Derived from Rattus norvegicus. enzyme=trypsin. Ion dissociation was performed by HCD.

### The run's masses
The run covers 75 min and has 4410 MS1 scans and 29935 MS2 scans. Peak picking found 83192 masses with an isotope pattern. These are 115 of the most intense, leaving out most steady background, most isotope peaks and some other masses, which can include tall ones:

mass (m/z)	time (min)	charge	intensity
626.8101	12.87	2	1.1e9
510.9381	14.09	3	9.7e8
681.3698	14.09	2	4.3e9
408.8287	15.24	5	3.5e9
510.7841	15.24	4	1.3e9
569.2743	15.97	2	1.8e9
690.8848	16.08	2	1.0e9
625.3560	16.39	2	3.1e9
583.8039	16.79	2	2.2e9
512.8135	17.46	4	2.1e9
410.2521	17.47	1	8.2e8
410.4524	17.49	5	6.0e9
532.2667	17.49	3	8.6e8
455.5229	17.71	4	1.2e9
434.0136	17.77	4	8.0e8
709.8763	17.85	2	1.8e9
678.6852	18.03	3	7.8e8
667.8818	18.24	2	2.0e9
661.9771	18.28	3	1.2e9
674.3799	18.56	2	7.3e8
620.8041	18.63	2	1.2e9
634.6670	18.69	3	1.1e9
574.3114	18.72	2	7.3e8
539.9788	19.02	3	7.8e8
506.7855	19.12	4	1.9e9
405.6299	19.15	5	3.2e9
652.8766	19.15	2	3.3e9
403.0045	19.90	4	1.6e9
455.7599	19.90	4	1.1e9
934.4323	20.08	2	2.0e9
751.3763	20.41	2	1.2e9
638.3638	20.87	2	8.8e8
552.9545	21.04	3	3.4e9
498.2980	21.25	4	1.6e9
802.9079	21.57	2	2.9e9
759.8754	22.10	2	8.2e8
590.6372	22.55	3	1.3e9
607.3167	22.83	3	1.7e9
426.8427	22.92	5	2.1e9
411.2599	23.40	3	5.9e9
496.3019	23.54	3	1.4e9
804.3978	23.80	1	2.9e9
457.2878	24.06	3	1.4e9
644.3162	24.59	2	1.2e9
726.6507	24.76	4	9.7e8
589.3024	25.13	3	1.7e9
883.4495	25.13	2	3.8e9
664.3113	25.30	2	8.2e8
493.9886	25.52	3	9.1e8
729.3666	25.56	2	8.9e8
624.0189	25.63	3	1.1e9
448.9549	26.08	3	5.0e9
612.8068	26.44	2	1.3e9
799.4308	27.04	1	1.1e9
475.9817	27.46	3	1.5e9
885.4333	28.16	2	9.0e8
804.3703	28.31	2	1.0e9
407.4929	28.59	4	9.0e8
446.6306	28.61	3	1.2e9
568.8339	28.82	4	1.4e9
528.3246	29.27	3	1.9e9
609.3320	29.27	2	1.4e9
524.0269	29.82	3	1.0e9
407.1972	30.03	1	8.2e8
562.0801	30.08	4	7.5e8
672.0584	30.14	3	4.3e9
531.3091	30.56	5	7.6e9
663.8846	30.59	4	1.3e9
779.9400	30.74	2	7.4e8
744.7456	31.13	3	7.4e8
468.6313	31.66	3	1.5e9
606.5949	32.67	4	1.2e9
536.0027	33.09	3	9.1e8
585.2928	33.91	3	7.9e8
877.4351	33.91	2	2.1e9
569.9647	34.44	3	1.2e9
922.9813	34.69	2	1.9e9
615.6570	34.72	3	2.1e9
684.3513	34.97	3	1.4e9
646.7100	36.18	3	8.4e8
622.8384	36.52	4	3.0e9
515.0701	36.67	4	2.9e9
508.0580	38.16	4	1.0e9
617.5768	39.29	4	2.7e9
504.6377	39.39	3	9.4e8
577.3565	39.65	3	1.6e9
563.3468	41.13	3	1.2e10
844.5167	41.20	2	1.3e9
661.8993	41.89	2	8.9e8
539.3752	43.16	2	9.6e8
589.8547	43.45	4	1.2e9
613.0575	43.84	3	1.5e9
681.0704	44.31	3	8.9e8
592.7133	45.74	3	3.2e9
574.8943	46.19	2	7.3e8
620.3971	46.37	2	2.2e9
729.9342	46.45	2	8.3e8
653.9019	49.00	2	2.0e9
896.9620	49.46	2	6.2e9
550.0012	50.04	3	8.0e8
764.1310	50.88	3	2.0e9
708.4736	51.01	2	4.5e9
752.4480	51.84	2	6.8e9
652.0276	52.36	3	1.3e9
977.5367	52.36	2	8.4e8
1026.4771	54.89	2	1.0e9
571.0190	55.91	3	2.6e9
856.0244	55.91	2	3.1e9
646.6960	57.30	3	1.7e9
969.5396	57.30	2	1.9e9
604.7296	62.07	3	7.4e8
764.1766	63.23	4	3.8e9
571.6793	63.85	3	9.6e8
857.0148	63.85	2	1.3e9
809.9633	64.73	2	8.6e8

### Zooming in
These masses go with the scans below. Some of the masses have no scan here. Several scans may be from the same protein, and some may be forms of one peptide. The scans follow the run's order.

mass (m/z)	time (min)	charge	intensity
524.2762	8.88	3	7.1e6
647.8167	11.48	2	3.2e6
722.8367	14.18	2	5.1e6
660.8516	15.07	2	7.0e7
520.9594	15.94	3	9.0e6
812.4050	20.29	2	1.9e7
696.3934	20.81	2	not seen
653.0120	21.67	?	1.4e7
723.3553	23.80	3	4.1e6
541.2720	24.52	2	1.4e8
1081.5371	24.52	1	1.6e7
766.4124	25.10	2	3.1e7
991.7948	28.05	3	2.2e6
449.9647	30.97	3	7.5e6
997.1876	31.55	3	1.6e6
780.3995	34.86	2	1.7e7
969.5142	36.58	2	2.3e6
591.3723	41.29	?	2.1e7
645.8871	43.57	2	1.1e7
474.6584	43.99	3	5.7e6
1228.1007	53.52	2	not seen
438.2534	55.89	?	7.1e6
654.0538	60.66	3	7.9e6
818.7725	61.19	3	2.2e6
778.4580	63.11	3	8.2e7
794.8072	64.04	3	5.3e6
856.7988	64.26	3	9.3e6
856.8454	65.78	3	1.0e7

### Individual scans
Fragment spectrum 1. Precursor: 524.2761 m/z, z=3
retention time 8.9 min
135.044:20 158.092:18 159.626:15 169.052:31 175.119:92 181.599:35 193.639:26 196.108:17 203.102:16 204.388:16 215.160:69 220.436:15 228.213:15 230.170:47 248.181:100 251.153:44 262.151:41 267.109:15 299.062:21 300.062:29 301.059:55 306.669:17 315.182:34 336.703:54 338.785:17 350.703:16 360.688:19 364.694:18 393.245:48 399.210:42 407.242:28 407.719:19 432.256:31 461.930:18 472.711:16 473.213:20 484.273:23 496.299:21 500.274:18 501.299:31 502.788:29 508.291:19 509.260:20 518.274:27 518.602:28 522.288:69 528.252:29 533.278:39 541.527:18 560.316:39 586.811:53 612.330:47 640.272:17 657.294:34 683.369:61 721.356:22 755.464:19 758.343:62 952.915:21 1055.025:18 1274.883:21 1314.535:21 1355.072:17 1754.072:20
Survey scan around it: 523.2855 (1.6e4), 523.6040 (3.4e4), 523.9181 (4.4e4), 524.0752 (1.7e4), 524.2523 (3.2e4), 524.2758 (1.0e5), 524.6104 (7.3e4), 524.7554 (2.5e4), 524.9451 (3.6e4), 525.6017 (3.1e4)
Putative IDs:
#1 [+229.1629]-RDQALTEEHSR | 99%
Protein: Alpha-actinin-1 (Actn1, Q9Z1P2)
Annotation: y1-NH3+ = 158.092, y1+ = 175.119, b1++ = 193.639, cleaved tag = 230.170, b2++ = 251.153, y2+ = 262.151, int. EH = 267.109, b3-NH3++ = 306.669, b3++ = 315.182, b4++ = 350.703, y3+ = 399.210, b5++ = 407.242, b2-NH3+ = 484.273, b2+ = 501.299, prec-H2O+++ = 518.274, prec-NH3+++ = 518.602, b7++ = 522.288, y4+ = 528.252, b8++ = 586.811, b3-NH3+ = 612.330, y5-NH3+ = 640.272, y5+ = 657.294, b4-NH3+ = 683.369, y6+ = 758.343

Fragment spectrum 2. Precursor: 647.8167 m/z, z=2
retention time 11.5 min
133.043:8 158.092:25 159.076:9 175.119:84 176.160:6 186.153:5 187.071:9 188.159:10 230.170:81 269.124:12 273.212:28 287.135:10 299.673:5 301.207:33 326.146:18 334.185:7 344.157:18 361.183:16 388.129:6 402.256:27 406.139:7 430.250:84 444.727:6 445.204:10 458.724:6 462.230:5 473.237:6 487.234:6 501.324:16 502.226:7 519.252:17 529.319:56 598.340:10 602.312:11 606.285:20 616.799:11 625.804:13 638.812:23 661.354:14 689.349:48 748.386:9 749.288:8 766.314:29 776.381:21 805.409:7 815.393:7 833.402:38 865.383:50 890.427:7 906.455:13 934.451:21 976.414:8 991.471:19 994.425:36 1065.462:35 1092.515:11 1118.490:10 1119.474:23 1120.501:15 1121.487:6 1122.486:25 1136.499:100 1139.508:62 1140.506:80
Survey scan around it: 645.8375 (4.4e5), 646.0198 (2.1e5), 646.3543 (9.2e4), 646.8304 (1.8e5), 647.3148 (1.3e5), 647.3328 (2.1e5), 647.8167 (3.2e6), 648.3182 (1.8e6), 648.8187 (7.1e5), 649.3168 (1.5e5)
Putative IDs:
#1 [+229.1629]-AEVC[+57.0215]SGTGER | 99%
Protein: Ryanodine receptor 2 (Ryr2, B0LPN4)
Annotation: imm. C(cam) = 133.043, y1-NH3+ = 158.092, int. GT = 159.076, y1+ = 175.119, int. GE = 187.071, cleaved tag = 230.170, a1+ = 273.212, y2-NH3+ = 287.135, b1+ = 301.207, y3-NH3+ = 344.157, y3+ = 361.183, a2+ = 402.256, int. C[+57.0215]SGT = 406.139, b2+ = 430.250, y4-NH3+ = 445.204, y4+ = 462.230, a3+ = 501.324, y5-NH3+ = 502.226, y5+ = 519.252, b3+ = 529.319, y6+ = 606.285, prec-H2O++ = 638.812, a4+ = 661.354, b4+ = 689.349, a5+ = 748.386, y7-NH3+ = 749.288, y7+ = 766.314, b5+ = 776.381, a6+ = 805.409, b6-H2O+ = 815.393, b6+ = 833.402, y8+ = 865.383, a7+ = 906.455, b7+ = 934.451, y9-H2O+ = 976.414, b8+ = 991.471, y9+ = 994.425

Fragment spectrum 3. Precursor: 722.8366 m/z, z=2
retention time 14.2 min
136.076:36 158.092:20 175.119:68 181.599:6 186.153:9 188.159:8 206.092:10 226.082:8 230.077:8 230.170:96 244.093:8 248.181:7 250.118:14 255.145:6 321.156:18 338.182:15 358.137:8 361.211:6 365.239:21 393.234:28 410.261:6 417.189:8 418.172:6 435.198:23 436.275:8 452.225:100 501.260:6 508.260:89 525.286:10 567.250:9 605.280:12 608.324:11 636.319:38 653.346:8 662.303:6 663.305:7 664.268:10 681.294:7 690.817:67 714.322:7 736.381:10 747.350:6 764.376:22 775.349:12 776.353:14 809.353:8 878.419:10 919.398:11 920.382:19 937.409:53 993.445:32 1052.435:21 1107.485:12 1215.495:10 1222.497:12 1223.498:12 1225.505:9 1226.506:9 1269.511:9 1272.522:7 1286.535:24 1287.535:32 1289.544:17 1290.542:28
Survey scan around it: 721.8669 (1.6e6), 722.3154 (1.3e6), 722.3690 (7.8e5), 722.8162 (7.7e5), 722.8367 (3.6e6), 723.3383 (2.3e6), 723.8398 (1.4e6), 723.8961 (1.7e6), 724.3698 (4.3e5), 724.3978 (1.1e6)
Putative IDs:
#1 [+229.1629]-YDQQNDNYR | 99%
Protein: GTPase activating Rap/RanGAP domain-like 3 (Garnl3, A0A8I5ZUD1)
Annotation: imm. Y = 136.076, y1-NH3+ = 158.092, y1+ = 175.119, int. ND = 230.077, cleaved tag = 230.170, int. DQ = 244.093, y2-NH3+ = 321.156, y2+ = 338.182, int. QND = 358.137, a1+ = 365.239, b1+ = 393.234, y3-NH3+ = 435.198, y3+ = 452.225, b2+ = 508.260, y4+ = 567.250, a3+ = 608.324, b3+ = 636.319, y5-NH3+ = 664.268, y5+ = 681.294, prec-NH3++ = 714.322, a4+ = 736.381, b4-NH3+ = 747.350, b4+ = 764.376, y6+ = 809.353, b5+ = 878.419, y7-H2O+ = 919.398, y7-NH3+ = 920.382, y7+ = 937.409, b6+ = 993.445, y8+ = 1052.435, b7+ = 1107.485

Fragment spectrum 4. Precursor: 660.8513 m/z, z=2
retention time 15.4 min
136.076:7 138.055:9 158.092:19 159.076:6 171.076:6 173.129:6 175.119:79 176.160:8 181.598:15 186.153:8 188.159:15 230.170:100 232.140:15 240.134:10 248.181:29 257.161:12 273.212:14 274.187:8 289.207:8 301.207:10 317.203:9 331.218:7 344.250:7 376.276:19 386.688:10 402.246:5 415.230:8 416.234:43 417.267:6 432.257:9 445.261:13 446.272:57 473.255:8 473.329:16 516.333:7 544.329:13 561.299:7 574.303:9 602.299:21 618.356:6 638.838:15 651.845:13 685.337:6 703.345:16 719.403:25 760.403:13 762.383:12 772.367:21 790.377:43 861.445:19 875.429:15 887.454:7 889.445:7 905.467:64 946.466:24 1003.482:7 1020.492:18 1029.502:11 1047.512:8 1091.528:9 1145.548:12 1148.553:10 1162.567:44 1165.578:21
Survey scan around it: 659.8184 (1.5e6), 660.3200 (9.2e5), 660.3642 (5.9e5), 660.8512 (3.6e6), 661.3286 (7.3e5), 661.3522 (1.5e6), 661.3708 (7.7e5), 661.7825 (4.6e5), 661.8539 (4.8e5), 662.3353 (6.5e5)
Putative IDs:
#1 [+229.1629]-SQVSEDGTLR | 99%
Protein: HID1 domain containing (Hid1, D4A0C3)
Annotation: y1-NH3+ = 158.092, y1+ = 175.119, cleaved tag = 230.170, a1+ = 289.207, b1+ = 317.203, a2+ = 417.267, b2+ = 445.261, y4+ = 446.272, a3+ = 516.333, b3+ = 544.329, y5+ = 561.299, prec-H2O++ = 651.845, b5+ = 760.403, b6+ = 875.429

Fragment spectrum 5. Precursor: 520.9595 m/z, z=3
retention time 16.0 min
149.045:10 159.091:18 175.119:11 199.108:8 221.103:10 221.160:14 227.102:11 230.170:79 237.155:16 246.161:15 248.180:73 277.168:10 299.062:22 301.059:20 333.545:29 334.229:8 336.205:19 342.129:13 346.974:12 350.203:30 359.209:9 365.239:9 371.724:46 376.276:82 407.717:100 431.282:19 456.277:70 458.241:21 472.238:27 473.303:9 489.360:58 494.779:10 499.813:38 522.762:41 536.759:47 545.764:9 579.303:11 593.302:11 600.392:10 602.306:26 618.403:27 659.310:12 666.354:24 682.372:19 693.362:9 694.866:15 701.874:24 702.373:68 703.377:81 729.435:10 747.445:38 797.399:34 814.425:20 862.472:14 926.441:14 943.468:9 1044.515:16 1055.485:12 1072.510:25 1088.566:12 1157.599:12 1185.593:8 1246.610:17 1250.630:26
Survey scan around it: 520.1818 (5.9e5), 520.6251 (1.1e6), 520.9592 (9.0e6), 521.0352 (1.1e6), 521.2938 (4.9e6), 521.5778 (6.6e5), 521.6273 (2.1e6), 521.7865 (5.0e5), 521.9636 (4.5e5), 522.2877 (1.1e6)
Putative IDs:
#1 [+229.1629]-SRPEDEELK[+229.1629] | 99%
Protein: Acyl-CoA binding domain containing 7 (Acbd7, A0ABK0LD72)
Annotation: int. PE-CO = 199.108, int. PE = 227.102, cleaved tag = 230.170, b2++ = 237.155, b3-NH3++ = 277.168, int. PED = 342.129, b4++ = 350.203, y1+ = 376.276, b5++ = 407.717, b2-NH3+ = 456.277, b6++ = 472.238, b2+ = 473.303, y2+ = 489.360, b7++ = 536.759, b8++ = 593.302, y3-H2O+ = 600.392, y3+ = 618.403, b4-NH3+ = 682.372, y4-H2O+ = 729.435, y4+ = 747.445, b5-NH3+ = 797.399, b5+ = 814.425, y5+ = 862.472, b6-NH3+ = 926.441, b6+ = 943.468, a7+ = 1044.515, b7-NH3+ = 1055.485, b7+ = 1072.510, y7+ = 1088.566, a8+ = 1157.599, b8+ = 1185.593

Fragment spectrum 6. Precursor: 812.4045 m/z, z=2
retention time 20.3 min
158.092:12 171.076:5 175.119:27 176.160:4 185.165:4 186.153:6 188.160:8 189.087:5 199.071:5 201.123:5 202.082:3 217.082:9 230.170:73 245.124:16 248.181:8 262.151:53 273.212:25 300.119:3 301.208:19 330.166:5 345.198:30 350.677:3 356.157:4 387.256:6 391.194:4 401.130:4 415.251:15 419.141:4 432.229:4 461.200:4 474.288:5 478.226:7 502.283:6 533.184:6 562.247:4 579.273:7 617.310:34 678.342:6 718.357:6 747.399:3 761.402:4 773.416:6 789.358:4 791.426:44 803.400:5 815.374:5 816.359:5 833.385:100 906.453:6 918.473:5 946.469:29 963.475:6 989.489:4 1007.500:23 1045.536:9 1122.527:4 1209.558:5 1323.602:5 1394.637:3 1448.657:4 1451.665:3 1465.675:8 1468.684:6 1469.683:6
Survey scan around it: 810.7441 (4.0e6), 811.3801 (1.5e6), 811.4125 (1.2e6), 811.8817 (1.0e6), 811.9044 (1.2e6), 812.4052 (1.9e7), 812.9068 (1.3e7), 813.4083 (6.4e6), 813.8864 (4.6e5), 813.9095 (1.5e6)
Putative IDs:
#1 [+229.1629]-ANSDTDLVTSESR | 99%
Protein: HECT-type E3 ubiquitin transferase (Hecw2, D4ADD3)
Annotation: y1-NH3+ = 158.092, int. TS-H2O = 171.076, y1+ = 175.119, int. TS = 189.087, int. DT-H2O = 199.071, int. VT = 201.123, int. NS = 202.082, int. DT = 217.082, cleaved tag = 230.170, y2-NH3+ = 245.124, y2+ = 262.151, a1+ = 273.212, b1+ = 301.208, int. TDL = 330.166, a2+ = 387.256, y3+ = 391.194, b2+ = 415.251, int. SDTD = 419.141, y4-NH3+ = 461.200, a3+ = 474.288, y4+ = 478.226, b3+ = 502.283, y5-NH3+ = 562.247, y5+ = 579.273, b4+ = 617.310, y6+ = 678.342, b5+ = 718.357, y7-H2O+ = 773.416, y7+ = 791.426, prec-H2O++ = 803.400, b6-H2O+ = 815.374, b6-NH3+ = 816.359, b6+ = 833.385, y8+ = 906.453, a7+ = 918.473, b7+ = 946.469, y9-H2O+ = 989.489, y9+ = 1007.500, b8+ = 1045.536, y10+ = 1122.527, y11+ = 1209.558, y12+ = 1323.602

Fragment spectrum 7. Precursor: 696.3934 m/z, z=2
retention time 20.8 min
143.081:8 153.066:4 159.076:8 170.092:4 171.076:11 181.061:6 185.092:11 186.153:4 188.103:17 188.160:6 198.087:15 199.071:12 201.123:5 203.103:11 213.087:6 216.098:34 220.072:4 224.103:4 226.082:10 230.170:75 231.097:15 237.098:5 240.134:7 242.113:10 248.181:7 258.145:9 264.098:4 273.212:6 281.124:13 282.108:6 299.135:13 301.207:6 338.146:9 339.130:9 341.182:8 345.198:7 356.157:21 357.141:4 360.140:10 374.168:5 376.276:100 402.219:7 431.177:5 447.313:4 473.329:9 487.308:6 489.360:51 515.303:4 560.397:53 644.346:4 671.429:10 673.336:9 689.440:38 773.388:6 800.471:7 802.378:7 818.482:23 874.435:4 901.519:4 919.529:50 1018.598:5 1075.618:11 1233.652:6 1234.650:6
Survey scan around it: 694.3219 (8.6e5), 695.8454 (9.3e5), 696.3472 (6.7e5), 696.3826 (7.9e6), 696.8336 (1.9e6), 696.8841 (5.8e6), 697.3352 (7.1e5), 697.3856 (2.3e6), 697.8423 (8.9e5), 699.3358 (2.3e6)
Putative IDs:
#1 [+229.1629]-AQEDELTK[+229.1629] | 85%
Protein: Formin 1 (Fmn1, D4A4Y9)
Annotation: cleaved tag = 230.170, a1+ = 273.212, b1+ = 301.207, y1+ = 376.276, b4+ = 673.336, b5+ = 802.378

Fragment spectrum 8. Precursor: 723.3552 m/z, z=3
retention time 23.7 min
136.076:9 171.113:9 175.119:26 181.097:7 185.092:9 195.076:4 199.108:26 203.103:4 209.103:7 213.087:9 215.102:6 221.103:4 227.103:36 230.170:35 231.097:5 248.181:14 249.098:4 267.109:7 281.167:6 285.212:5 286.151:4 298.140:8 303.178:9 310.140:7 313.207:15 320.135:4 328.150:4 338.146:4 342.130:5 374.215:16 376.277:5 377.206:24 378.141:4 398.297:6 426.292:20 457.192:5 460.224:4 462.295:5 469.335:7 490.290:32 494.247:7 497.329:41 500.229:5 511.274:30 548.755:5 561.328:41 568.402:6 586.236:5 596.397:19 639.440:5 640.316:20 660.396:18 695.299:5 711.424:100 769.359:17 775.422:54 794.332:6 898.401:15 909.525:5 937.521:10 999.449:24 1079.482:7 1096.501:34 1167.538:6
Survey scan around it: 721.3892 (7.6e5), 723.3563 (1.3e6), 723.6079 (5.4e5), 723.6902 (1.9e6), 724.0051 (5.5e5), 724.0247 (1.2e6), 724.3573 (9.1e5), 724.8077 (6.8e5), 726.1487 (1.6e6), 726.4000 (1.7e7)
Putative IDs:
#1 [+229.1629]-M[+15.9949]LAVDPEAPTEEEHAQR | 99%
Protein: Inositol-trisphosphate 3-kinase A (Itpka, P17105)
Annotation: int. AV = 171.113, y1+ = 175.119, int. PT-H2O = 181.097, int. DP-CO = 185.092, int. PT = 199.108, int. TE-CO = 203.103, int. HA = 209.103, int. DP = 213.087, int. VD = 215.102, int. PE = 227.103, cleaved tag = 230.170, int. TE = 231.097, int. EH-H2O = 249.098, int. EH = 267.109, y2-NH3+ = 286.151, int. PEA = 298.140, y2+ = 303.178, int. PTE-H2O = 310.140, int. EHA-H2O = 320.135, int. PTE = 328.150, int. EHA = 338.146, int. DPE = 342.130, y3+ = 374.215, b1+ = 377.206, b2-CH4SO+ = 426.292, int. PTEE = 457.192, a2+ = 462.295, b2+ = 490.290, y4-NH3+ = 494.247, b3-CH4SO+ = 497.329, y8++ = 500.229, y4+ = 511.274, y9++ = 548.755, b3+ = 561.328, int. PTEEE = 586.236, b4-CH4SO+ = 596.397, y5+ = 640.316, b4+ = 660.396, b5-CH4SO+ = 711.424, y6+ = 769.359, b5+ = 775.422, y7+ = 898.401, b7-CH4SO+ = 937.521, y8+ = 999.449, y9-NH3+ = 1079.482, y9+ = 1096.501, y10+ = 1167.538

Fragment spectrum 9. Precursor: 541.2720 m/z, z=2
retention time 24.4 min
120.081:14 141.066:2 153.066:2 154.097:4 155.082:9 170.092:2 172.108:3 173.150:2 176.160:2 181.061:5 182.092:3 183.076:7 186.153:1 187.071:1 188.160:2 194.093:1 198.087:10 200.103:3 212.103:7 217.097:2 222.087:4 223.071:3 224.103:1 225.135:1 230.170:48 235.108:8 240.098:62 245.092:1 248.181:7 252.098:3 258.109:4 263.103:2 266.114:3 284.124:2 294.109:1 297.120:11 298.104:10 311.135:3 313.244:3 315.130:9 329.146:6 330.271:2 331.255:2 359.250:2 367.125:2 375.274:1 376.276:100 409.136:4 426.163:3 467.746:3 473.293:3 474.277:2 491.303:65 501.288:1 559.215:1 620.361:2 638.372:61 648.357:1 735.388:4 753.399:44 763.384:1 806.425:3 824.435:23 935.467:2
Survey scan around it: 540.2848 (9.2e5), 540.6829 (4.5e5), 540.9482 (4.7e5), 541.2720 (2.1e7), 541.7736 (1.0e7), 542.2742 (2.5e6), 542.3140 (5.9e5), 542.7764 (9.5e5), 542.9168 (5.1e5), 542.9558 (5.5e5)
Putative IDs:
#1 [+42.0106]-SQADFDK[+229.1629] | 99%
Protein: Acyl-CoA-binding protein (Dbi, P11030)
Annotation: imm. F = 120.081, int. QA-CO = 172.108, int. AD = 187.071, int. QA = 200.103, cleaved tag = 230.170, int. DF-CO = 235.108, b2-H2O+ = 240.098, b2+ = 258.109, int. DF = 263.103, b3-H2O+ = 311.135, int. QAD = 315.130, b3+ = 329.146, y1-NH3+ = 359.250, y1+ = 376.276, b4-H2O+ = 426.163, y6-H2O++ = 467.746, y2-H2O+ = 473.293, y2-NH3+ = 474.277, y2+ = 491.303, y3-H2O+ = 620.361, y3+ = 638.372, y4-H2O+ = 735.388, y4+ = 753.399, y5-H2O+ = 806.425, y5+ = 824.435, y6-NH3+ = 935.467

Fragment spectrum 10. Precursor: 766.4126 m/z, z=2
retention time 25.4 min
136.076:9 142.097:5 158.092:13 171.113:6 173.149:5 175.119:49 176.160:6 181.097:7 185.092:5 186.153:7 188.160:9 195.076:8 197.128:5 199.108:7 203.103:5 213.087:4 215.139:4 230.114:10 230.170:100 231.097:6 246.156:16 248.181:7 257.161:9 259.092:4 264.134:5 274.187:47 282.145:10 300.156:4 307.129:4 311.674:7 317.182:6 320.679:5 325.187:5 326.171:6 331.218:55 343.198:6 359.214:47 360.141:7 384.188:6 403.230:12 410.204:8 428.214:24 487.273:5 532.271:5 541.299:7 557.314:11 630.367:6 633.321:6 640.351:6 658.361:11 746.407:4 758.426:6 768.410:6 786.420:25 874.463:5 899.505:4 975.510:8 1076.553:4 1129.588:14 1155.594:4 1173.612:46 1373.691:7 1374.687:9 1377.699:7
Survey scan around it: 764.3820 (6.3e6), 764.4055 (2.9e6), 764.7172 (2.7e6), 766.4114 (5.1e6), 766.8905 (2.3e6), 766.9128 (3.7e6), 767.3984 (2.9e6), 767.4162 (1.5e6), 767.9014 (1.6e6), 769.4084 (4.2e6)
Putative IDs:
#1 [+229.1629]-EPTTQITEEVR | 99%
Protein: Inositol 1,4,5-trisphosphate-gated calcium channel ITPR1 (Itpr1, P29994)
Annotation: y1-NH3+ = 158.092, int. PT-CO = 171.113, y1+ = 175.119, int. PT-H2O = 181.097, int. TT-H2O = 185.092, int. IT-H2O = 197.128, int. PT = 199.108, int. TT = 203.103, int. TE-H2O = 213.087, int. IT = 215.139, int. TQ = 230.114, cleaved tag = 230.170, int. TE = 231.097, y2-NH3+ = 257.161, int. EE = 259.092, y2+ = 274.187, int. PTT-H2O = 282.145, int. PTT = 300.156, int. TQI-H2O = 325.187, a1+ = 331.218, int. TQI = 343.198, b1+ = 359.214, int. TEE = 360.141, y3+ = 403.230, int. PTTQ = 428.214, y4+ = 532.271, int. PTTQI = 541.299, b3+ = 557.314, a4+ = 630.367, y5+ = 633.321, b4-H2O+ = 640.351, b4+ = 658.361, y6+ = 746.407, a5+ = 758.426, b5-H2O+ = 768.410, b5+ = 786.420, y7+ = 874.463, b6+ = 899.505, y8+ = 975.510, y9+ = 1076.553, b8+ = 1129.588, y10-H2O+ = 1155.594, y10+ = 1173.612

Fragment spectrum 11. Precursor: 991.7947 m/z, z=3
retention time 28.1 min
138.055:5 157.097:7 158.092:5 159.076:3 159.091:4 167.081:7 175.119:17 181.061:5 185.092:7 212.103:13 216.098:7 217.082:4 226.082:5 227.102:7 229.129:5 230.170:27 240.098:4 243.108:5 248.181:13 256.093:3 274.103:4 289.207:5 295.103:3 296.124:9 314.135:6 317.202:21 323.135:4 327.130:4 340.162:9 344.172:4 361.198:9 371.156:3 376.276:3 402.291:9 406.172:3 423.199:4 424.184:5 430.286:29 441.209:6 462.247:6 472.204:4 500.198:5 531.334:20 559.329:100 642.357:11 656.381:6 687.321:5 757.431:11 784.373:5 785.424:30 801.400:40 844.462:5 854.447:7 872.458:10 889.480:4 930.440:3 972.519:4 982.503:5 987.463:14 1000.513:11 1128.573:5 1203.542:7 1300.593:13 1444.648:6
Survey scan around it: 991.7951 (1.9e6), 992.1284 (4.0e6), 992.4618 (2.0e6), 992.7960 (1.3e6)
Putative IDs:
#1 [+229.1629]-SLEPESQQNSAEGSPSEGEPNQTWR | 99%
Protein: HID1 domain containing (Hid1, D4A0C3)
Annotation: int. SP-CO = 157.097, y1-NH3+ = 158.092, int. SA = 159.076, imm. W = 159.091, int. SP-H2O = 167.081, y1+ = 175.119, int. SP = 185.092, int. PN = 212.103, int. SQ = 216.098, int. ES = 217.082, int. EP = 227.102, cleaved tag = 230.170, int. QN = 243.108, int. EGS-H2O = 256.093, int. EGS = 274.103, a1+ = 289.207, int. PES-H2O = 296.124, int. PES = 314.135, b1+ = 317.202, int. PNQ = 340.162, y2-NH3+ = 344.172, y2+ = 361.198, int. EGSP = 371.156, a2+ = 402.291, b2+ = 430.286, int. PNQT = 441.209, y3+ = 462.247, int. PSEGE = 500.198, a3+ = 531.334, b3+ = 559.329, b4+ = 656.381, y5-NH3+ = 687.321, a5+ = 757.431, y6-NH3+ = 784.373, b5+ = 785.424, y6+ = 801.400, a6+ = 844.462, b6-H2O+ = 854.447, b6+ = 872.458, y7+ = 930.440, a7+ = 972.519, b7-H2O+ = 982.503, y8+ = 987.463, b7+ = 1000.513, b8+ = 1128.573, y10+ = 1203.542, y11+ = 1300.593, y13+ = 1444.648

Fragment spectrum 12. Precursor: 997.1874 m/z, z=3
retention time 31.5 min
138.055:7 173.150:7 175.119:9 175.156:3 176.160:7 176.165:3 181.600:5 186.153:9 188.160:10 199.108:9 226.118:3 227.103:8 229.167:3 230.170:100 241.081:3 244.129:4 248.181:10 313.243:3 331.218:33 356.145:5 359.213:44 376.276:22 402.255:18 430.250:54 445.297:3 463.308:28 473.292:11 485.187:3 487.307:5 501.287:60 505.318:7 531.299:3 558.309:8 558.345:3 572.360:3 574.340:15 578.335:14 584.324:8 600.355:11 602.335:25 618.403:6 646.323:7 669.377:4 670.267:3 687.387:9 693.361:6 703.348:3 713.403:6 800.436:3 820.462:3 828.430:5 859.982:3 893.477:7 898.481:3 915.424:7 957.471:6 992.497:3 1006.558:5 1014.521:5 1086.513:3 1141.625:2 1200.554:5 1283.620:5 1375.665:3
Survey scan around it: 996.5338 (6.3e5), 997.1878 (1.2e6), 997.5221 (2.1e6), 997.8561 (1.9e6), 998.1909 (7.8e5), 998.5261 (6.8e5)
Putative IDs:
#1 [+229.1629]-EAATPEEEGGAPEK[+229.1629]EISIDDSK[+229.1629] | 99%
Protein: Ryanodine receptor 2 (Ryr2, B0LPN4)
Annotation: int. TP = 199.108, int. GAP = 226.118, int. PE = 227.103, cleaved tag = 230.170, int. AAT = 244.129, a1+ = 331.218, int. PEE = 356.145, b1+ = 359.213, y1+ = 376.276, a2+ = 402.255, b2+ = 430.250, y2-H2O+ = 445.297, y2+ = 463.308, a3+ = 473.292, int. PEEE = 485.187, int. EK[+229.1629] = 487.307, b3+ = 501.287, a4+ = 574.340, y3+ = 578.335, b4-H2O+ = 584.324, b4+ = 602.335, y4+ = 693.361, int. PEK[+229.1629]E = 713.403, a6+ = 800.436, b6+ = 828.430, y11++ = 859.982, y6+ = 893.477, b7+ = 957.471, b15++ = 992.497, y7+ = 1006.558, b8+ = 1086.513, b10+ = 1200.554
Looks chimeric with: [+229.1629]-EAAVSVQEESDLEK[+229.1629] (2+, m/z 996.53): y2+ = 505.318, b4+ = 600.355, y3+ = 618.403, b5+ = 687.387, y5+ = 820.462

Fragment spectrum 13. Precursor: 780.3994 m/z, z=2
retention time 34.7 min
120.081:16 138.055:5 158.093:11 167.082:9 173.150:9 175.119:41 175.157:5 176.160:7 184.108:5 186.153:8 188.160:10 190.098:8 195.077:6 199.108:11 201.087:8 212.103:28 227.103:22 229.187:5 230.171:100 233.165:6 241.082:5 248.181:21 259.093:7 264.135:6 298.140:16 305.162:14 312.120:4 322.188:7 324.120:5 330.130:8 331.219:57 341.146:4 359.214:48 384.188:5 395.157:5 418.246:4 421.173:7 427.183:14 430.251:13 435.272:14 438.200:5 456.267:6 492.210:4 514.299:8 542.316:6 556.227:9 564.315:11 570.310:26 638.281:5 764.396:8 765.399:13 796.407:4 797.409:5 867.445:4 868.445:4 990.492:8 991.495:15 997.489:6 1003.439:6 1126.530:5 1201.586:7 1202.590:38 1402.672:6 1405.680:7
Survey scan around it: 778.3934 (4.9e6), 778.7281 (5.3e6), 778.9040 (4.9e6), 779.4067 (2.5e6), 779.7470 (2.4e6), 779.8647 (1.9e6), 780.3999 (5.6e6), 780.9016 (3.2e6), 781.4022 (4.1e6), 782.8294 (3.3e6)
Putative IDs:
#1 [+229.1629]-EPNPEAEELFR | 99%
Protein: Ryanodine receptor 2 (Ryr2, B0LPN4)
Annotation: imm. F = 120.081, y1-NH3+ = 158.093, y1+ = 175.119, cleaved tag = 230.171, int. PEA = 298.140, y2-NH3+ = 305.162, int. EAE-H2O = 312.120, y2+ = 322.188, int. EAE = 330.130, a1+ = 331.219, int. NPE = 341.146, b1+ = 359.214, y3-NH3+ = 418.246, int. PEAE = 427.183, y3+ = 435.272, int. PNPE = 438.200, b2+ = 456.267, a3+ = 542.316, int. PEAEE = 556.227, y4+ = 564.315, b3+ = 570.310, int. PNPEAE = 638.281, y6+ = 764.396, b5+ = 796.407, b6+ = 867.445, b6+ 13C = 868.445, y8+ = 990.492, y10+ = 1201.586

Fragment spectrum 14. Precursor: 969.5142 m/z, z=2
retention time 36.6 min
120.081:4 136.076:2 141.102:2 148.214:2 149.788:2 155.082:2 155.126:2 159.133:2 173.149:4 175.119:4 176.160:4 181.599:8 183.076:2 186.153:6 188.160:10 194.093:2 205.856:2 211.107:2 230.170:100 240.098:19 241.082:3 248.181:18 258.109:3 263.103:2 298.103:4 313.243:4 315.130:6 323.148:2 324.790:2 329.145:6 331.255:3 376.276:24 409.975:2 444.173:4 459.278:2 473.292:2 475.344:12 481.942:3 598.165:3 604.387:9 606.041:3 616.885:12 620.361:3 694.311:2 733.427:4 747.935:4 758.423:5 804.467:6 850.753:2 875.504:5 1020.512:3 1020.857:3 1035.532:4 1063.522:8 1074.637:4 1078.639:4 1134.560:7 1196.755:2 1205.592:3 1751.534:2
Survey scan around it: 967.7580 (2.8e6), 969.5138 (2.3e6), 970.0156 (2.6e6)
Against scan 9, this peptide measures about 856.48 Da heavier. The peaks in common include that scan's b2+, b3+ and y1+.
Putative IDs:
#1 [+42.0106]-SQADFDK[+229.1629]AAEEVK[+229.1629] | 99%
Protein: Acyl-CoA-binding protein (Dbi, P11030)
Annotation: imm. F = 120.081, cleaved tag = 230.170, b2-H2O+ = 240.098, b2-NH3+ = 241.082, b2+ = 258.109, int. QAD = 315.130, b3+ = 329.145, y1+ = 376.276, b4+ = 444.173, y2+ = 475.344, y3+ = 604.387, y7++ = 616.885, int. FDK[+229.1629] = 620.361, y4+ = 733.427, y9++ = 747.935, y5+ = 804.467, y6+ = 875.504, a7+ = 1035.532, b7+ = 1063.522, b8+ = 1134.560, b9+ = 1205.592

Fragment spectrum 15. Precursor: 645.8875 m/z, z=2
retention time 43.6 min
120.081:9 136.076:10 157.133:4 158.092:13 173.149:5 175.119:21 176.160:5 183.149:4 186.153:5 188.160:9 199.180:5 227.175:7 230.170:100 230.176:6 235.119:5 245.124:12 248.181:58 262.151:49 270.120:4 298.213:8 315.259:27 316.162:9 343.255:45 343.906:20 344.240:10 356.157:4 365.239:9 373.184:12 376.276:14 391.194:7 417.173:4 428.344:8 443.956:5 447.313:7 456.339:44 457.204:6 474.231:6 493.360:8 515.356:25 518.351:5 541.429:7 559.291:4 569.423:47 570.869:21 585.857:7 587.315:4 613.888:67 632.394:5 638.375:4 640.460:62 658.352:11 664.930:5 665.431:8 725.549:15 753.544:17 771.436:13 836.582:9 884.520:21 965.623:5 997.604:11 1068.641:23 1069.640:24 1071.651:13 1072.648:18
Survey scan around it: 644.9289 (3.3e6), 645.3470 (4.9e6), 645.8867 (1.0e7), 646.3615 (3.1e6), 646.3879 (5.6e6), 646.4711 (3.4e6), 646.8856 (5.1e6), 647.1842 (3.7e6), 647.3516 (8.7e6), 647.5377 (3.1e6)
Putative IDs:
#1 [+229.1629]-LLLAIM[+15.9949]ESR | 65%
#2 [+229.1629]-LLLALM[+15.9949]ESR | 35%
The sequence fits with Ile and with Leu.
Protein: Inositol 1,4,5-trisphosphate-gated calcium channel ITPR1 (Itpr1, P29994) (or a close relative)
Annotation, taking the likeliest candidate: y1-NH3+ = 158.092, y1+ = 175.119, cleaved tag = 230.170, y2-NH3+ = 245.124, y2+ = 262.151, int. LLA = 298.213, a1+ = 315.259, b1+ = 343.255, y3-H2O+ = 373.184, y3+ = 391.194, a2+ = 428.344, b2+ = 456.339, y4-CH4SO+ = 474.231, a3+ = 541.429, b3+ = 569.423, y5-CH4SO+ = 587.315, prec-CH4SO++ = 613.888, b4+ = 640.460, y6-CH4SO+ = 658.352, a5+ = 725.549, b5+ = 753.544, y7-CH4SO+ = 771.436, b6-CH4SO+ = 836.582, y8-CH4SO+ = 884.520, b7-CH4SO+ = 965.623

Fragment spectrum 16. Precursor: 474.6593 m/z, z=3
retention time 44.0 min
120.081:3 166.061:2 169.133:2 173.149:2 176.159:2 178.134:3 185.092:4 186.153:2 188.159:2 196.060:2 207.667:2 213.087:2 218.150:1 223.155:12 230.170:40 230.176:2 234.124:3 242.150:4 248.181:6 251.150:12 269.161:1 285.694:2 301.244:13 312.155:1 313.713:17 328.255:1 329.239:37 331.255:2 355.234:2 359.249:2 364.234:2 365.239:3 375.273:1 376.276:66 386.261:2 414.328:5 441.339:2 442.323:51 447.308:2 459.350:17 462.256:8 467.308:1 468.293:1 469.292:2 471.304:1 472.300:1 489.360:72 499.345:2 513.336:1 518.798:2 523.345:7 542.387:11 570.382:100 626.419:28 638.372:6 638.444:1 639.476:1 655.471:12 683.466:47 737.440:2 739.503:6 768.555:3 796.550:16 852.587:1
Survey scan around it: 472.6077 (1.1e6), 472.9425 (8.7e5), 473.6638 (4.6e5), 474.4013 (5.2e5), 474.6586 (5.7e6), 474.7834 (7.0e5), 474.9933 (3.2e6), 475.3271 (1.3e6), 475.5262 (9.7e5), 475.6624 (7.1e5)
Putative IDs:
#1 [+229.1629]-VIQLLHLK[+229.1629] | 55%
#2 [+229.1629]-VIQLLHIK[+229.1629] | 45%
The sequence fits with Ile and with Leu.
Protein: Inositol 1,4,5-trisphosphate-gated calcium channel ITPR1 (Itpr1, P29994) (or a close relative)
Annotation, taking the likeliest candidate: int. LH-CO = 223.155, cleaved tag = 230.170, int. IQ = 242.150, int. LH = 251.150, a1+ = 301.244, y3++ = 313.713, b1+ = 329.239, int. IQL = 355.234, y1-NH3+ = 359.249, int. LLH = 364.234, y1+ = 376.276, a2+ = 414.328, b2+ = 442.323, b6++ = 467.308, y2+ = 489.360, a3+ = 542.387, b3+ = 570.382, y3+ = 626.419, a4+ = 655.471, b4+ = 683.466, y4+ = 739.503, a5+ = 768.555, b5+ = 796.550, y5+ = 852.587

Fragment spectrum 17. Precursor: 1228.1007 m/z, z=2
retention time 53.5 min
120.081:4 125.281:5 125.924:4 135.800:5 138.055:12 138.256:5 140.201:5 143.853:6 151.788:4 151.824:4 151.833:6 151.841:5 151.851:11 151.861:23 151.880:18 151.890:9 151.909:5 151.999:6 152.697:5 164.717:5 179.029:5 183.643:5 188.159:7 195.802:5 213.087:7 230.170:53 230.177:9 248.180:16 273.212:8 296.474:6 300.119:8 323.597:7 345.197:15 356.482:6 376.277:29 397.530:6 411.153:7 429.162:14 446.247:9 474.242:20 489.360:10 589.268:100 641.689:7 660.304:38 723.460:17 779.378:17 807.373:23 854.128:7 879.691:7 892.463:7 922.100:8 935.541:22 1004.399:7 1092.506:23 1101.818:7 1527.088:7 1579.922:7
Putative IDs:
#1 [+229.1629]-DEDAFLGDPDTDPDSFLK[+229.1629] | 99%
Protein: Glutathione hydrolase 7 (Ggt7, Q99MZ4)
Annotation: imm. F = 120.081, int. DP = 213.087, cleaved tag = 230.170, int. PDS = 300.119, b1+ = 345.197, y1+ = 376.277, int. DPDT = 429.162, a2+ = 446.247, b2+ = 474.242, y2+ = 489.360, b3+ = 589.268, b4+ = 660.304, y4+ = 723.460, a5+ = 779.378, b5+ = 807.373, y6+ = 935.541, b8+ = 1092.506

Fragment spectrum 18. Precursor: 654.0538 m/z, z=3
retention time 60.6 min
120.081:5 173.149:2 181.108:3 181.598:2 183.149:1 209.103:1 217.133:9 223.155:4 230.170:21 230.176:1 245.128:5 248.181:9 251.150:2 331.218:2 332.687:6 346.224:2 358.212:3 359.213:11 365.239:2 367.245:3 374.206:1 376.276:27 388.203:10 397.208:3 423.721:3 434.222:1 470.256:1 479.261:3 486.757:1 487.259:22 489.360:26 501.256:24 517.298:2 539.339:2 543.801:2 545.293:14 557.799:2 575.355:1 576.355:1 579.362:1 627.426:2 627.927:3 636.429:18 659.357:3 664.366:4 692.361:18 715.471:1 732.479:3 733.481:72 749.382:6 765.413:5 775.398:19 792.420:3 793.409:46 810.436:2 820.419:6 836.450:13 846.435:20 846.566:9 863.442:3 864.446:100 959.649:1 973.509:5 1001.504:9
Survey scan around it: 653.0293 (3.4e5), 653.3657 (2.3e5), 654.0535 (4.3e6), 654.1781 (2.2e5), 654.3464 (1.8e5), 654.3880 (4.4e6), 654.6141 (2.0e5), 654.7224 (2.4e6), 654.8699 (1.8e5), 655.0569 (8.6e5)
Putative IDs:
#1 [+229.1629]-EWFTAHIIPFLK[+229.1629] | 99%
Protein: Palmitoyl-protein thioesterase 1 (Ppt1, P45479)
Annotation: imm. F = 120.081, int. AH-CO = 181.108, int. AH = 209.103, int. PF-CO = 217.133, int. HI-CO = 223.155, cleaved tag = 230.170, int. PF = 245.128, int. HI = 251.150, a1+ = 331.218, int. IPF = 358.212, b1+ = 359.213, y4++ = 367.245, y1+ = 376.276, y2+ = 489.360, b6++ = 501.256, a2+ = 517.298, b2+ = 545.293, b7++ = 557.799, y3+ = 636.429, a3+ = 664.366, b3+ = 692.361, y4-H2O+ = 715.471, y4+ = 733.481, a4+ = 765.413, b4-H2O+ = 775.398, b4+ = 793.409, a5+ = 836.450, b5-H2O+ = 846.435, y5+ = 846.566, b5+ = 864.446, y6+ = 959.649, a6+ = 973.509, b6+ = 1001.504

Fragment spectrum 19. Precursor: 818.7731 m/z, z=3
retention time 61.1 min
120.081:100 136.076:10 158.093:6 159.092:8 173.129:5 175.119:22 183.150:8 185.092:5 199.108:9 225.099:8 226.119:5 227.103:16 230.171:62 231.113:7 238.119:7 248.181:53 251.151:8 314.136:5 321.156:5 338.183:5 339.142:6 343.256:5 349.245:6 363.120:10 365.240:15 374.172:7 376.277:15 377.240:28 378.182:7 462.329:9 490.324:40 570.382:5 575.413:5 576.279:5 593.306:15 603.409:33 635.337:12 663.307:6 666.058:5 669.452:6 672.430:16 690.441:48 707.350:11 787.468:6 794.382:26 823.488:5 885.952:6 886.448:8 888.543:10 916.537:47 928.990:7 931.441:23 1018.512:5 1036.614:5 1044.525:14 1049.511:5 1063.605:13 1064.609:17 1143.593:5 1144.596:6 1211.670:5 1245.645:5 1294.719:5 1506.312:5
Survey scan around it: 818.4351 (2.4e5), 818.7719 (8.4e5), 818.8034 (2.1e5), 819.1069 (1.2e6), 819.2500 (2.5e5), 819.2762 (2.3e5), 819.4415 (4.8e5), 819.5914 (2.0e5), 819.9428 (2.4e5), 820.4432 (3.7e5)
Putative IDs:
#1 [+229.1629]-FLISPEFFTVLHSNPSAYR | 99%
Protein: HECT-type E3 ubiquitin transferase (Hecw2, D4ADD3)
Annotation: imm. F = 120.081, imm. Y = 136.076, y1-NH3+ = 158.093, y1+ = 175.119, int. SP = 185.092, int. PE-CO = 199.108, int. HS = 225.099, int. PE = 227.103, cleaved tag = 230.171, int. LH = 251.151, int. SPE = 314.136, y2-NH3+ = 321.156, y2+ = 338.183, int. HSN = 339.142, a1+ = 349.245, int. PEF = 374.172, b1+ = 377.240, a2+ = 462.329, b2+ = 490.324, a3+ = 575.413, y5-NH3+ = 576.279, y5+ = 593.306, b3+ = 603.409, b4-H2O+ = 672.430, b4+ = 690.441, y6+ = 707.350, y7+ = 794.382, a6+ = 888.543, b6+ = 916.537, y8+ = 931.441, y9+ = 1044.525, b7+ = 1063.605, b7+ 13C = 1064.609, y10+ = 1143.593, y10+ 13C = 1144.596

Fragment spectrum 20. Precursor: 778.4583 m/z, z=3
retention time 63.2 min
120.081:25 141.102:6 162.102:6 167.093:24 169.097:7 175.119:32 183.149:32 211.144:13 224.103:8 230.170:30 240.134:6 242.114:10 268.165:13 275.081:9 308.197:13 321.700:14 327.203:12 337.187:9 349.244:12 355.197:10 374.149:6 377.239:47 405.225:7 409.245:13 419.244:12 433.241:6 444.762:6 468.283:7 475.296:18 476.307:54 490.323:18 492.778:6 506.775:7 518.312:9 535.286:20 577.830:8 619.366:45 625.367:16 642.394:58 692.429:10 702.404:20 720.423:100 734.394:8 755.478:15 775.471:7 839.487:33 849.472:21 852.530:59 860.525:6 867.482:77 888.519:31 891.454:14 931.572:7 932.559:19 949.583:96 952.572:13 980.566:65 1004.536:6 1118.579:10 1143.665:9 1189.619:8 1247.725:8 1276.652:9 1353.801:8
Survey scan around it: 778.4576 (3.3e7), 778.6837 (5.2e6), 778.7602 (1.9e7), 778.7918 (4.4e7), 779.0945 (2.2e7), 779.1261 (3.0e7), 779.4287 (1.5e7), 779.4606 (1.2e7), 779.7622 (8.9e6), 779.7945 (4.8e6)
Putative IDs:
#1 [+229.1629]-FLETFLPLGHPPLPGSLLR | 99%
Protein: Glutathione hydrolase 7 (Ggt7, Q99MZ4)
Annotation: imm. F = 120.081, y1+ = 175.119, int. LP-CO = 183.149, int. LP = 211.144, int. PGS-H2O = 224.103, cleaved tag = 230.170, int. PGS = 242.114, int. PLG = 268.165, int. PPL = 308.197, y6++ = 321.700, a1+ = 349.244, int. LPGS = 355.197, b1+ = 377.239, int. PLGH = 405.225, int. PGSLL = 468.283, y9++ = 475.296, b2+ = 490.323, b3+ = 619.366, y6-NH3+ = 625.367, y6+ = 642.394, b4-H2O+ = 702.404, y7+ = 755.478, a5+ = 839.487, b5-H2O+ = 849.472, y8+ = 852.530, b5+ = 867.482, y9-H2O+ = 931.572, y9-NH3+ = 932.559, y9+ = 949.583, a6+ = 952.572, b6+ = 980.566, y11+ = 1143.665, b9+ = 1247.725, y13+ = 1353.801

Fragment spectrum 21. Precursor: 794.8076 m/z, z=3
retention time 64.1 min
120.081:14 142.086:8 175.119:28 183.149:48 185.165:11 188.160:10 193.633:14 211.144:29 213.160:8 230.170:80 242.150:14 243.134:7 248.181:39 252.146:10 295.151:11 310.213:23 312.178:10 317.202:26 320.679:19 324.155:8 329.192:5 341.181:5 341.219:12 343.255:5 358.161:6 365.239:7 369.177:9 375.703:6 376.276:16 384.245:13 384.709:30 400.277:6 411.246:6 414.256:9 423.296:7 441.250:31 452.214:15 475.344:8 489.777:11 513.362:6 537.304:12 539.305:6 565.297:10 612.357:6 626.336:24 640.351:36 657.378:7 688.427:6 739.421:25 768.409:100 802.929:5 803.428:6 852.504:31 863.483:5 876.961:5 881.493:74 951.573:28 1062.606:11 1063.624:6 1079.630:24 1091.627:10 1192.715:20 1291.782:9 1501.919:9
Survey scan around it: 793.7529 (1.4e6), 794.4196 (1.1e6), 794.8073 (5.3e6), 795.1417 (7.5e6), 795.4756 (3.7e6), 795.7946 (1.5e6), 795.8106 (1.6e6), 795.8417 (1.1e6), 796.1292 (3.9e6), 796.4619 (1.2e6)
Putative IDs:
#1 [+229.1629]-SPPEQLPIVLQVLLSQVHR | 99%
Protein: Regulatory associated protein of MTOR, complex 1 (Rptor, D3ZDU2)
Annotation: y1+ = 175.119, int. LP-CO = 183.149, int. IV-CO = 185.165, int. LP = 211.144, int. IV = 213.160, cleaved tag = 230.170, int. QL = 242.150, y2-NH3+ = 295.151, int. PIV = 310.213, y2+ = 312.178, b1+ = 317.202, int. PPE = 324.155, int. VLQ = 341.219, y3+ = 411.246, b2+ = 414.256, int. LPIV = 423.296, int. PPEQ = 452.214, y4+ = 539.305, int. PPEQL = 565.297, a4+ = 612.357, y5+ = 626.336, b4+ = 640.351, y6+ = 739.421, b5+ = 768.409, y7+ = 852.504, b6-H2O+ = 863.483, b6+ = 881.493, y8+ = 951.573, y9-NH3+ = 1062.606, y9+ = 1079.630, b8+ = 1091.627, y10+ = 1192.715, y11+ = 1291.782, y13+ = 1501.919

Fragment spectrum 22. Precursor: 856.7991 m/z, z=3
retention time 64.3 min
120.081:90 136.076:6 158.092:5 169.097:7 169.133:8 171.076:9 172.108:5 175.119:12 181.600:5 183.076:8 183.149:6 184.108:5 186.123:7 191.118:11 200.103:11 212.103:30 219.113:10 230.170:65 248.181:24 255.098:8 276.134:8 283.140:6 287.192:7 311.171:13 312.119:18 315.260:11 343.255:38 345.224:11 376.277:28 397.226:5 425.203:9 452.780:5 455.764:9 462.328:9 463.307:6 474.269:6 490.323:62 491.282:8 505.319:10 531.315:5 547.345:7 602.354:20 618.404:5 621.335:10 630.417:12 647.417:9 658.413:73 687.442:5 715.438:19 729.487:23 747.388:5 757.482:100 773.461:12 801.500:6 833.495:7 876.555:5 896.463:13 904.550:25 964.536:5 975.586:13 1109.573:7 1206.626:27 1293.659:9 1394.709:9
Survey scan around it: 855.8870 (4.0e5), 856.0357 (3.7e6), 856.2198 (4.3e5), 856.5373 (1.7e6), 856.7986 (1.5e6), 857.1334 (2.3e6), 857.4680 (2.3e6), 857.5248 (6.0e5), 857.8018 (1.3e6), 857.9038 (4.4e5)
Putative IDs:
#1 [+229.1629]-LFPAVFAQATSPNVFQFELGR | 99%
Protein: Ryanodine receptor 2 (Ryr2, B0LPN4)
Annotation: imm. F = 120.081, y1-NH3+ = 158.092, int. PA = 169.097, int. AQ-CO = 172.108, y1+ = 175.119, int. PN-CO = 184.108, int. FA-CO = 191.118, int. AQ = 200.103, int. PN = 212.103, int. FA = 219.113, cleaved tag = 230.170, int. FQ = 276.134, y5++ = 311.171, a1+ = 315.260, b1+ = 343.255, y3+ = 345.224, a2+ = 462.328, y4+ = 474.269, b2+ = 490.323, y5+ = 621.335, a4+ = 630.417, b4+ = 658.413, a5+ = 729.487, b5+ = 757.482, a6+ = 876.555, y7+ = 896.463, b6+ = 904.550, b7+ = 975.586, y9+ = 1109.573, y10+ = 1206.626, y11+ = 1293.659, y12+ = 1394.709
Looks chimeric with: [+229.1629]-IGMAIPAMAIPPVIMNTLEK[+229.1629] (3+, m/z 856.83): y1+ = 376.277, y2+ = 505.319, b3+ = 531.315, b4+ = 602.354, y3+ = 618.404, b5+ = 715.438, y5+ = 833.495, y6+ = 964.536

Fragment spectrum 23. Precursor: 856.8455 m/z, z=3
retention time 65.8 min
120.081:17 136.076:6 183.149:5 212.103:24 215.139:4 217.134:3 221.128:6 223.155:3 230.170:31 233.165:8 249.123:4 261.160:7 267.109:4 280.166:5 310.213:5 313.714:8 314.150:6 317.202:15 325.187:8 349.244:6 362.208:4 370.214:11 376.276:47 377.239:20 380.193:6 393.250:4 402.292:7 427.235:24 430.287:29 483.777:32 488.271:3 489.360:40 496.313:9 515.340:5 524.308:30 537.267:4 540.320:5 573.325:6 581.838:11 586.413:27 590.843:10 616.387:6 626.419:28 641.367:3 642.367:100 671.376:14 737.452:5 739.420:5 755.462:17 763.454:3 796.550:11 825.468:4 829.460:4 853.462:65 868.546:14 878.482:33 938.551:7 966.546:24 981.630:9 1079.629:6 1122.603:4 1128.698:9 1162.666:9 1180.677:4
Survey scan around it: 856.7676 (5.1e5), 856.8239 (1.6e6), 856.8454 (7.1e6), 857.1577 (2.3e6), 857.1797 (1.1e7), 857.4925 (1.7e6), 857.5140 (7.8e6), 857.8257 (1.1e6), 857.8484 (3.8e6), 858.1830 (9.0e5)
Putative IDs:
#1 [+229.1629]-SLPDPNLITFLFLLEHLK[+229.1629] | 99%
Protein: Active breakpoint cluster region-related protein (Abr, A0A0G2JTR4)
Annotation: imm. F = 120.081, int. PN = 212.103, int. IT = 215.139, int. TF-CO = 221.128, cleaved tag = 230.170, int. FL-CO = 233.165, int. TF = 249.123, int. FL = 261.160, int. EH = 267.109, y3++ = 313.714, b1+ = 317.202, int. PNL = 325.187, int. ITF = 362.208, y1+ = 376.276, int. LEH = 380.193, a2+ = 402.292, b2+ = 430.287, y2+ = 489.360, int. PDPNL = 537.267, y3+ = 626.419, b4+ = 642.367, y4-H2O+ = 737.452, b5+ = 739.420, y4+ = 755.462, a6+ = 825.468, b6+ = 853.462, y5+ = 868.546, a7+ = 938.551, b7+ = 966.546, y6+ = 981.630, b8+ = 1079.629, y7+ = 1128.698, b9-H2O+ = 1162.666, b9+ = 1180.677

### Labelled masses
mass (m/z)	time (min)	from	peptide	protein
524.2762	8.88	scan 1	[+229.1629]-RDQALTEEHSR	Actn1
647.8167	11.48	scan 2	[+229.1629]-AEVC[+57.0215]SGTGER	Ryr2
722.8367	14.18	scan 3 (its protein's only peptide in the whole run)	[+229.1629]-YDQQNDNYR	Garnl3 (rests on one peptide)
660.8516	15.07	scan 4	[+229.1629]-SQVSEDGTLR	Hid1
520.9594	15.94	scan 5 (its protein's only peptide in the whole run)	[+229.1629]-SRPEDEELK[+229.1629]	Acbd7 (rests on one peptide)
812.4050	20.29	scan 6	[+229.1629]-ANSDTDLVTSESR	Hecw2
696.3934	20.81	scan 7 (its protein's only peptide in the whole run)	[+229.1629]-AQEDELTK[+229.1629]	Fmn1 (rests on one peptide)
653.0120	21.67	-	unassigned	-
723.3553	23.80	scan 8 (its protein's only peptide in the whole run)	[+229.1629]-M[+15.9949]LAVDPEAPTEEEHAQR	Itpka (rests on one peptide)
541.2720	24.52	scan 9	[+42.0106]-SQADFDK[+229.1629]	Dbi
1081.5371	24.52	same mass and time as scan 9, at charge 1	[+42.0106]-SQADFDK[+229.1629]	Dbi
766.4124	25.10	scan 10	[+229.1629]-EPTTQITEEVR	Itpr1
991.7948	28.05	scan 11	[+229.1629]-SLEPESQQNSAEGSPSEGEPNQTWR	Hid1
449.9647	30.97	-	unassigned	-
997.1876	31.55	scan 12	[+229.1629]-EAATPEEEGGAPEK[+229.1629]EISIDDSK[+229.1629]	Ryr2
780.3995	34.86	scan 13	[+229.1629]-EPNPEAEELFR	Ryr2
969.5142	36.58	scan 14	[+42.0106]-SQADFDK[+229.1629]AAEEVK[+229.1629]	Dbi
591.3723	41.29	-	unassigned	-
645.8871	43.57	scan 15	[+229.1629]-LLLAIM[+15.9949]ESR (I or L uncertain)	Itpr1 (or a close relative)
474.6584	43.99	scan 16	[+229.1629]-VIQLLHLK[+229.1629] (I or L uncertain)	Itpr1 (or a close relative)
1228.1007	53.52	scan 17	[+229.1629]-DEDAFLGDPDTDPDSFLK[+229.1629]	Ggt7
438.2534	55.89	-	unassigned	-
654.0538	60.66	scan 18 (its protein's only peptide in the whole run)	[+229.1629]-EWFTAHIIPFLK[+229.1629]	Ppt1 (rests on one peptide)
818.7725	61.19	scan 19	[+229.1629]-FLISPEFFTVLHSNPSAYR	Hecw2
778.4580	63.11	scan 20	[+229.1629]-FLETFLPLGHPPLPGSLLR	Ggt7
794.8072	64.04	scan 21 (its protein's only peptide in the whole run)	[+229.1629]-SPPEQLPIVLQVLLSQVHR	Rptor (rests on one peptide)
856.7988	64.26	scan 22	[+229.1629]-LFPAVFAQATSPNVFQFELGR	Ryr2
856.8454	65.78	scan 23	[+229.1629]-SLPDPNLITFLFLLEHLK[+229.1629]	Abr

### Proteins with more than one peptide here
- Scans 2, 12, 13 and 22: 4 peptides of Ryanodine receptor 2 (Ryr2, B0LPN4). These scans cover residues 1068-1077, 1533-1553, 1847-1868 and 3379-3389 of its 4955 residues.
- Scans 4 and 11: 2 peptides of HID1 domain containing (Hid1, D4A0C3). These scans cover residues 630-664 of its 788 residues.
- Scans 6 and 19: 2 peptides of HECT-type E3 ubiquitin transferase (Hecw2, D4ADD3). These scans cover residues 46-58 and 930-948 of its 1578 residues.
- Scans 9 and 14: 2 peptides of Acyl-CoA-binding protein (Dbi, P11030). These scans cover residues 2-14 of its 87 residues.
- Scans 10, 15 and 16: 3 peptides of Inositol 1,4,5-trisphosphate-gated calcium channel ITPR1 (Itpr1, P29994). These scans cover residues 120-127, 1903-1913 and 2095-2103 of its 2750 residues. 2 of the peptides could also come from a close relative.
- Scans 17 and 20: 2 peptides of Glutathione hydrolase 7 (Ggt7, Q99MZ4). These scans cover residues 46-63 and 288-306 of its 662 residues.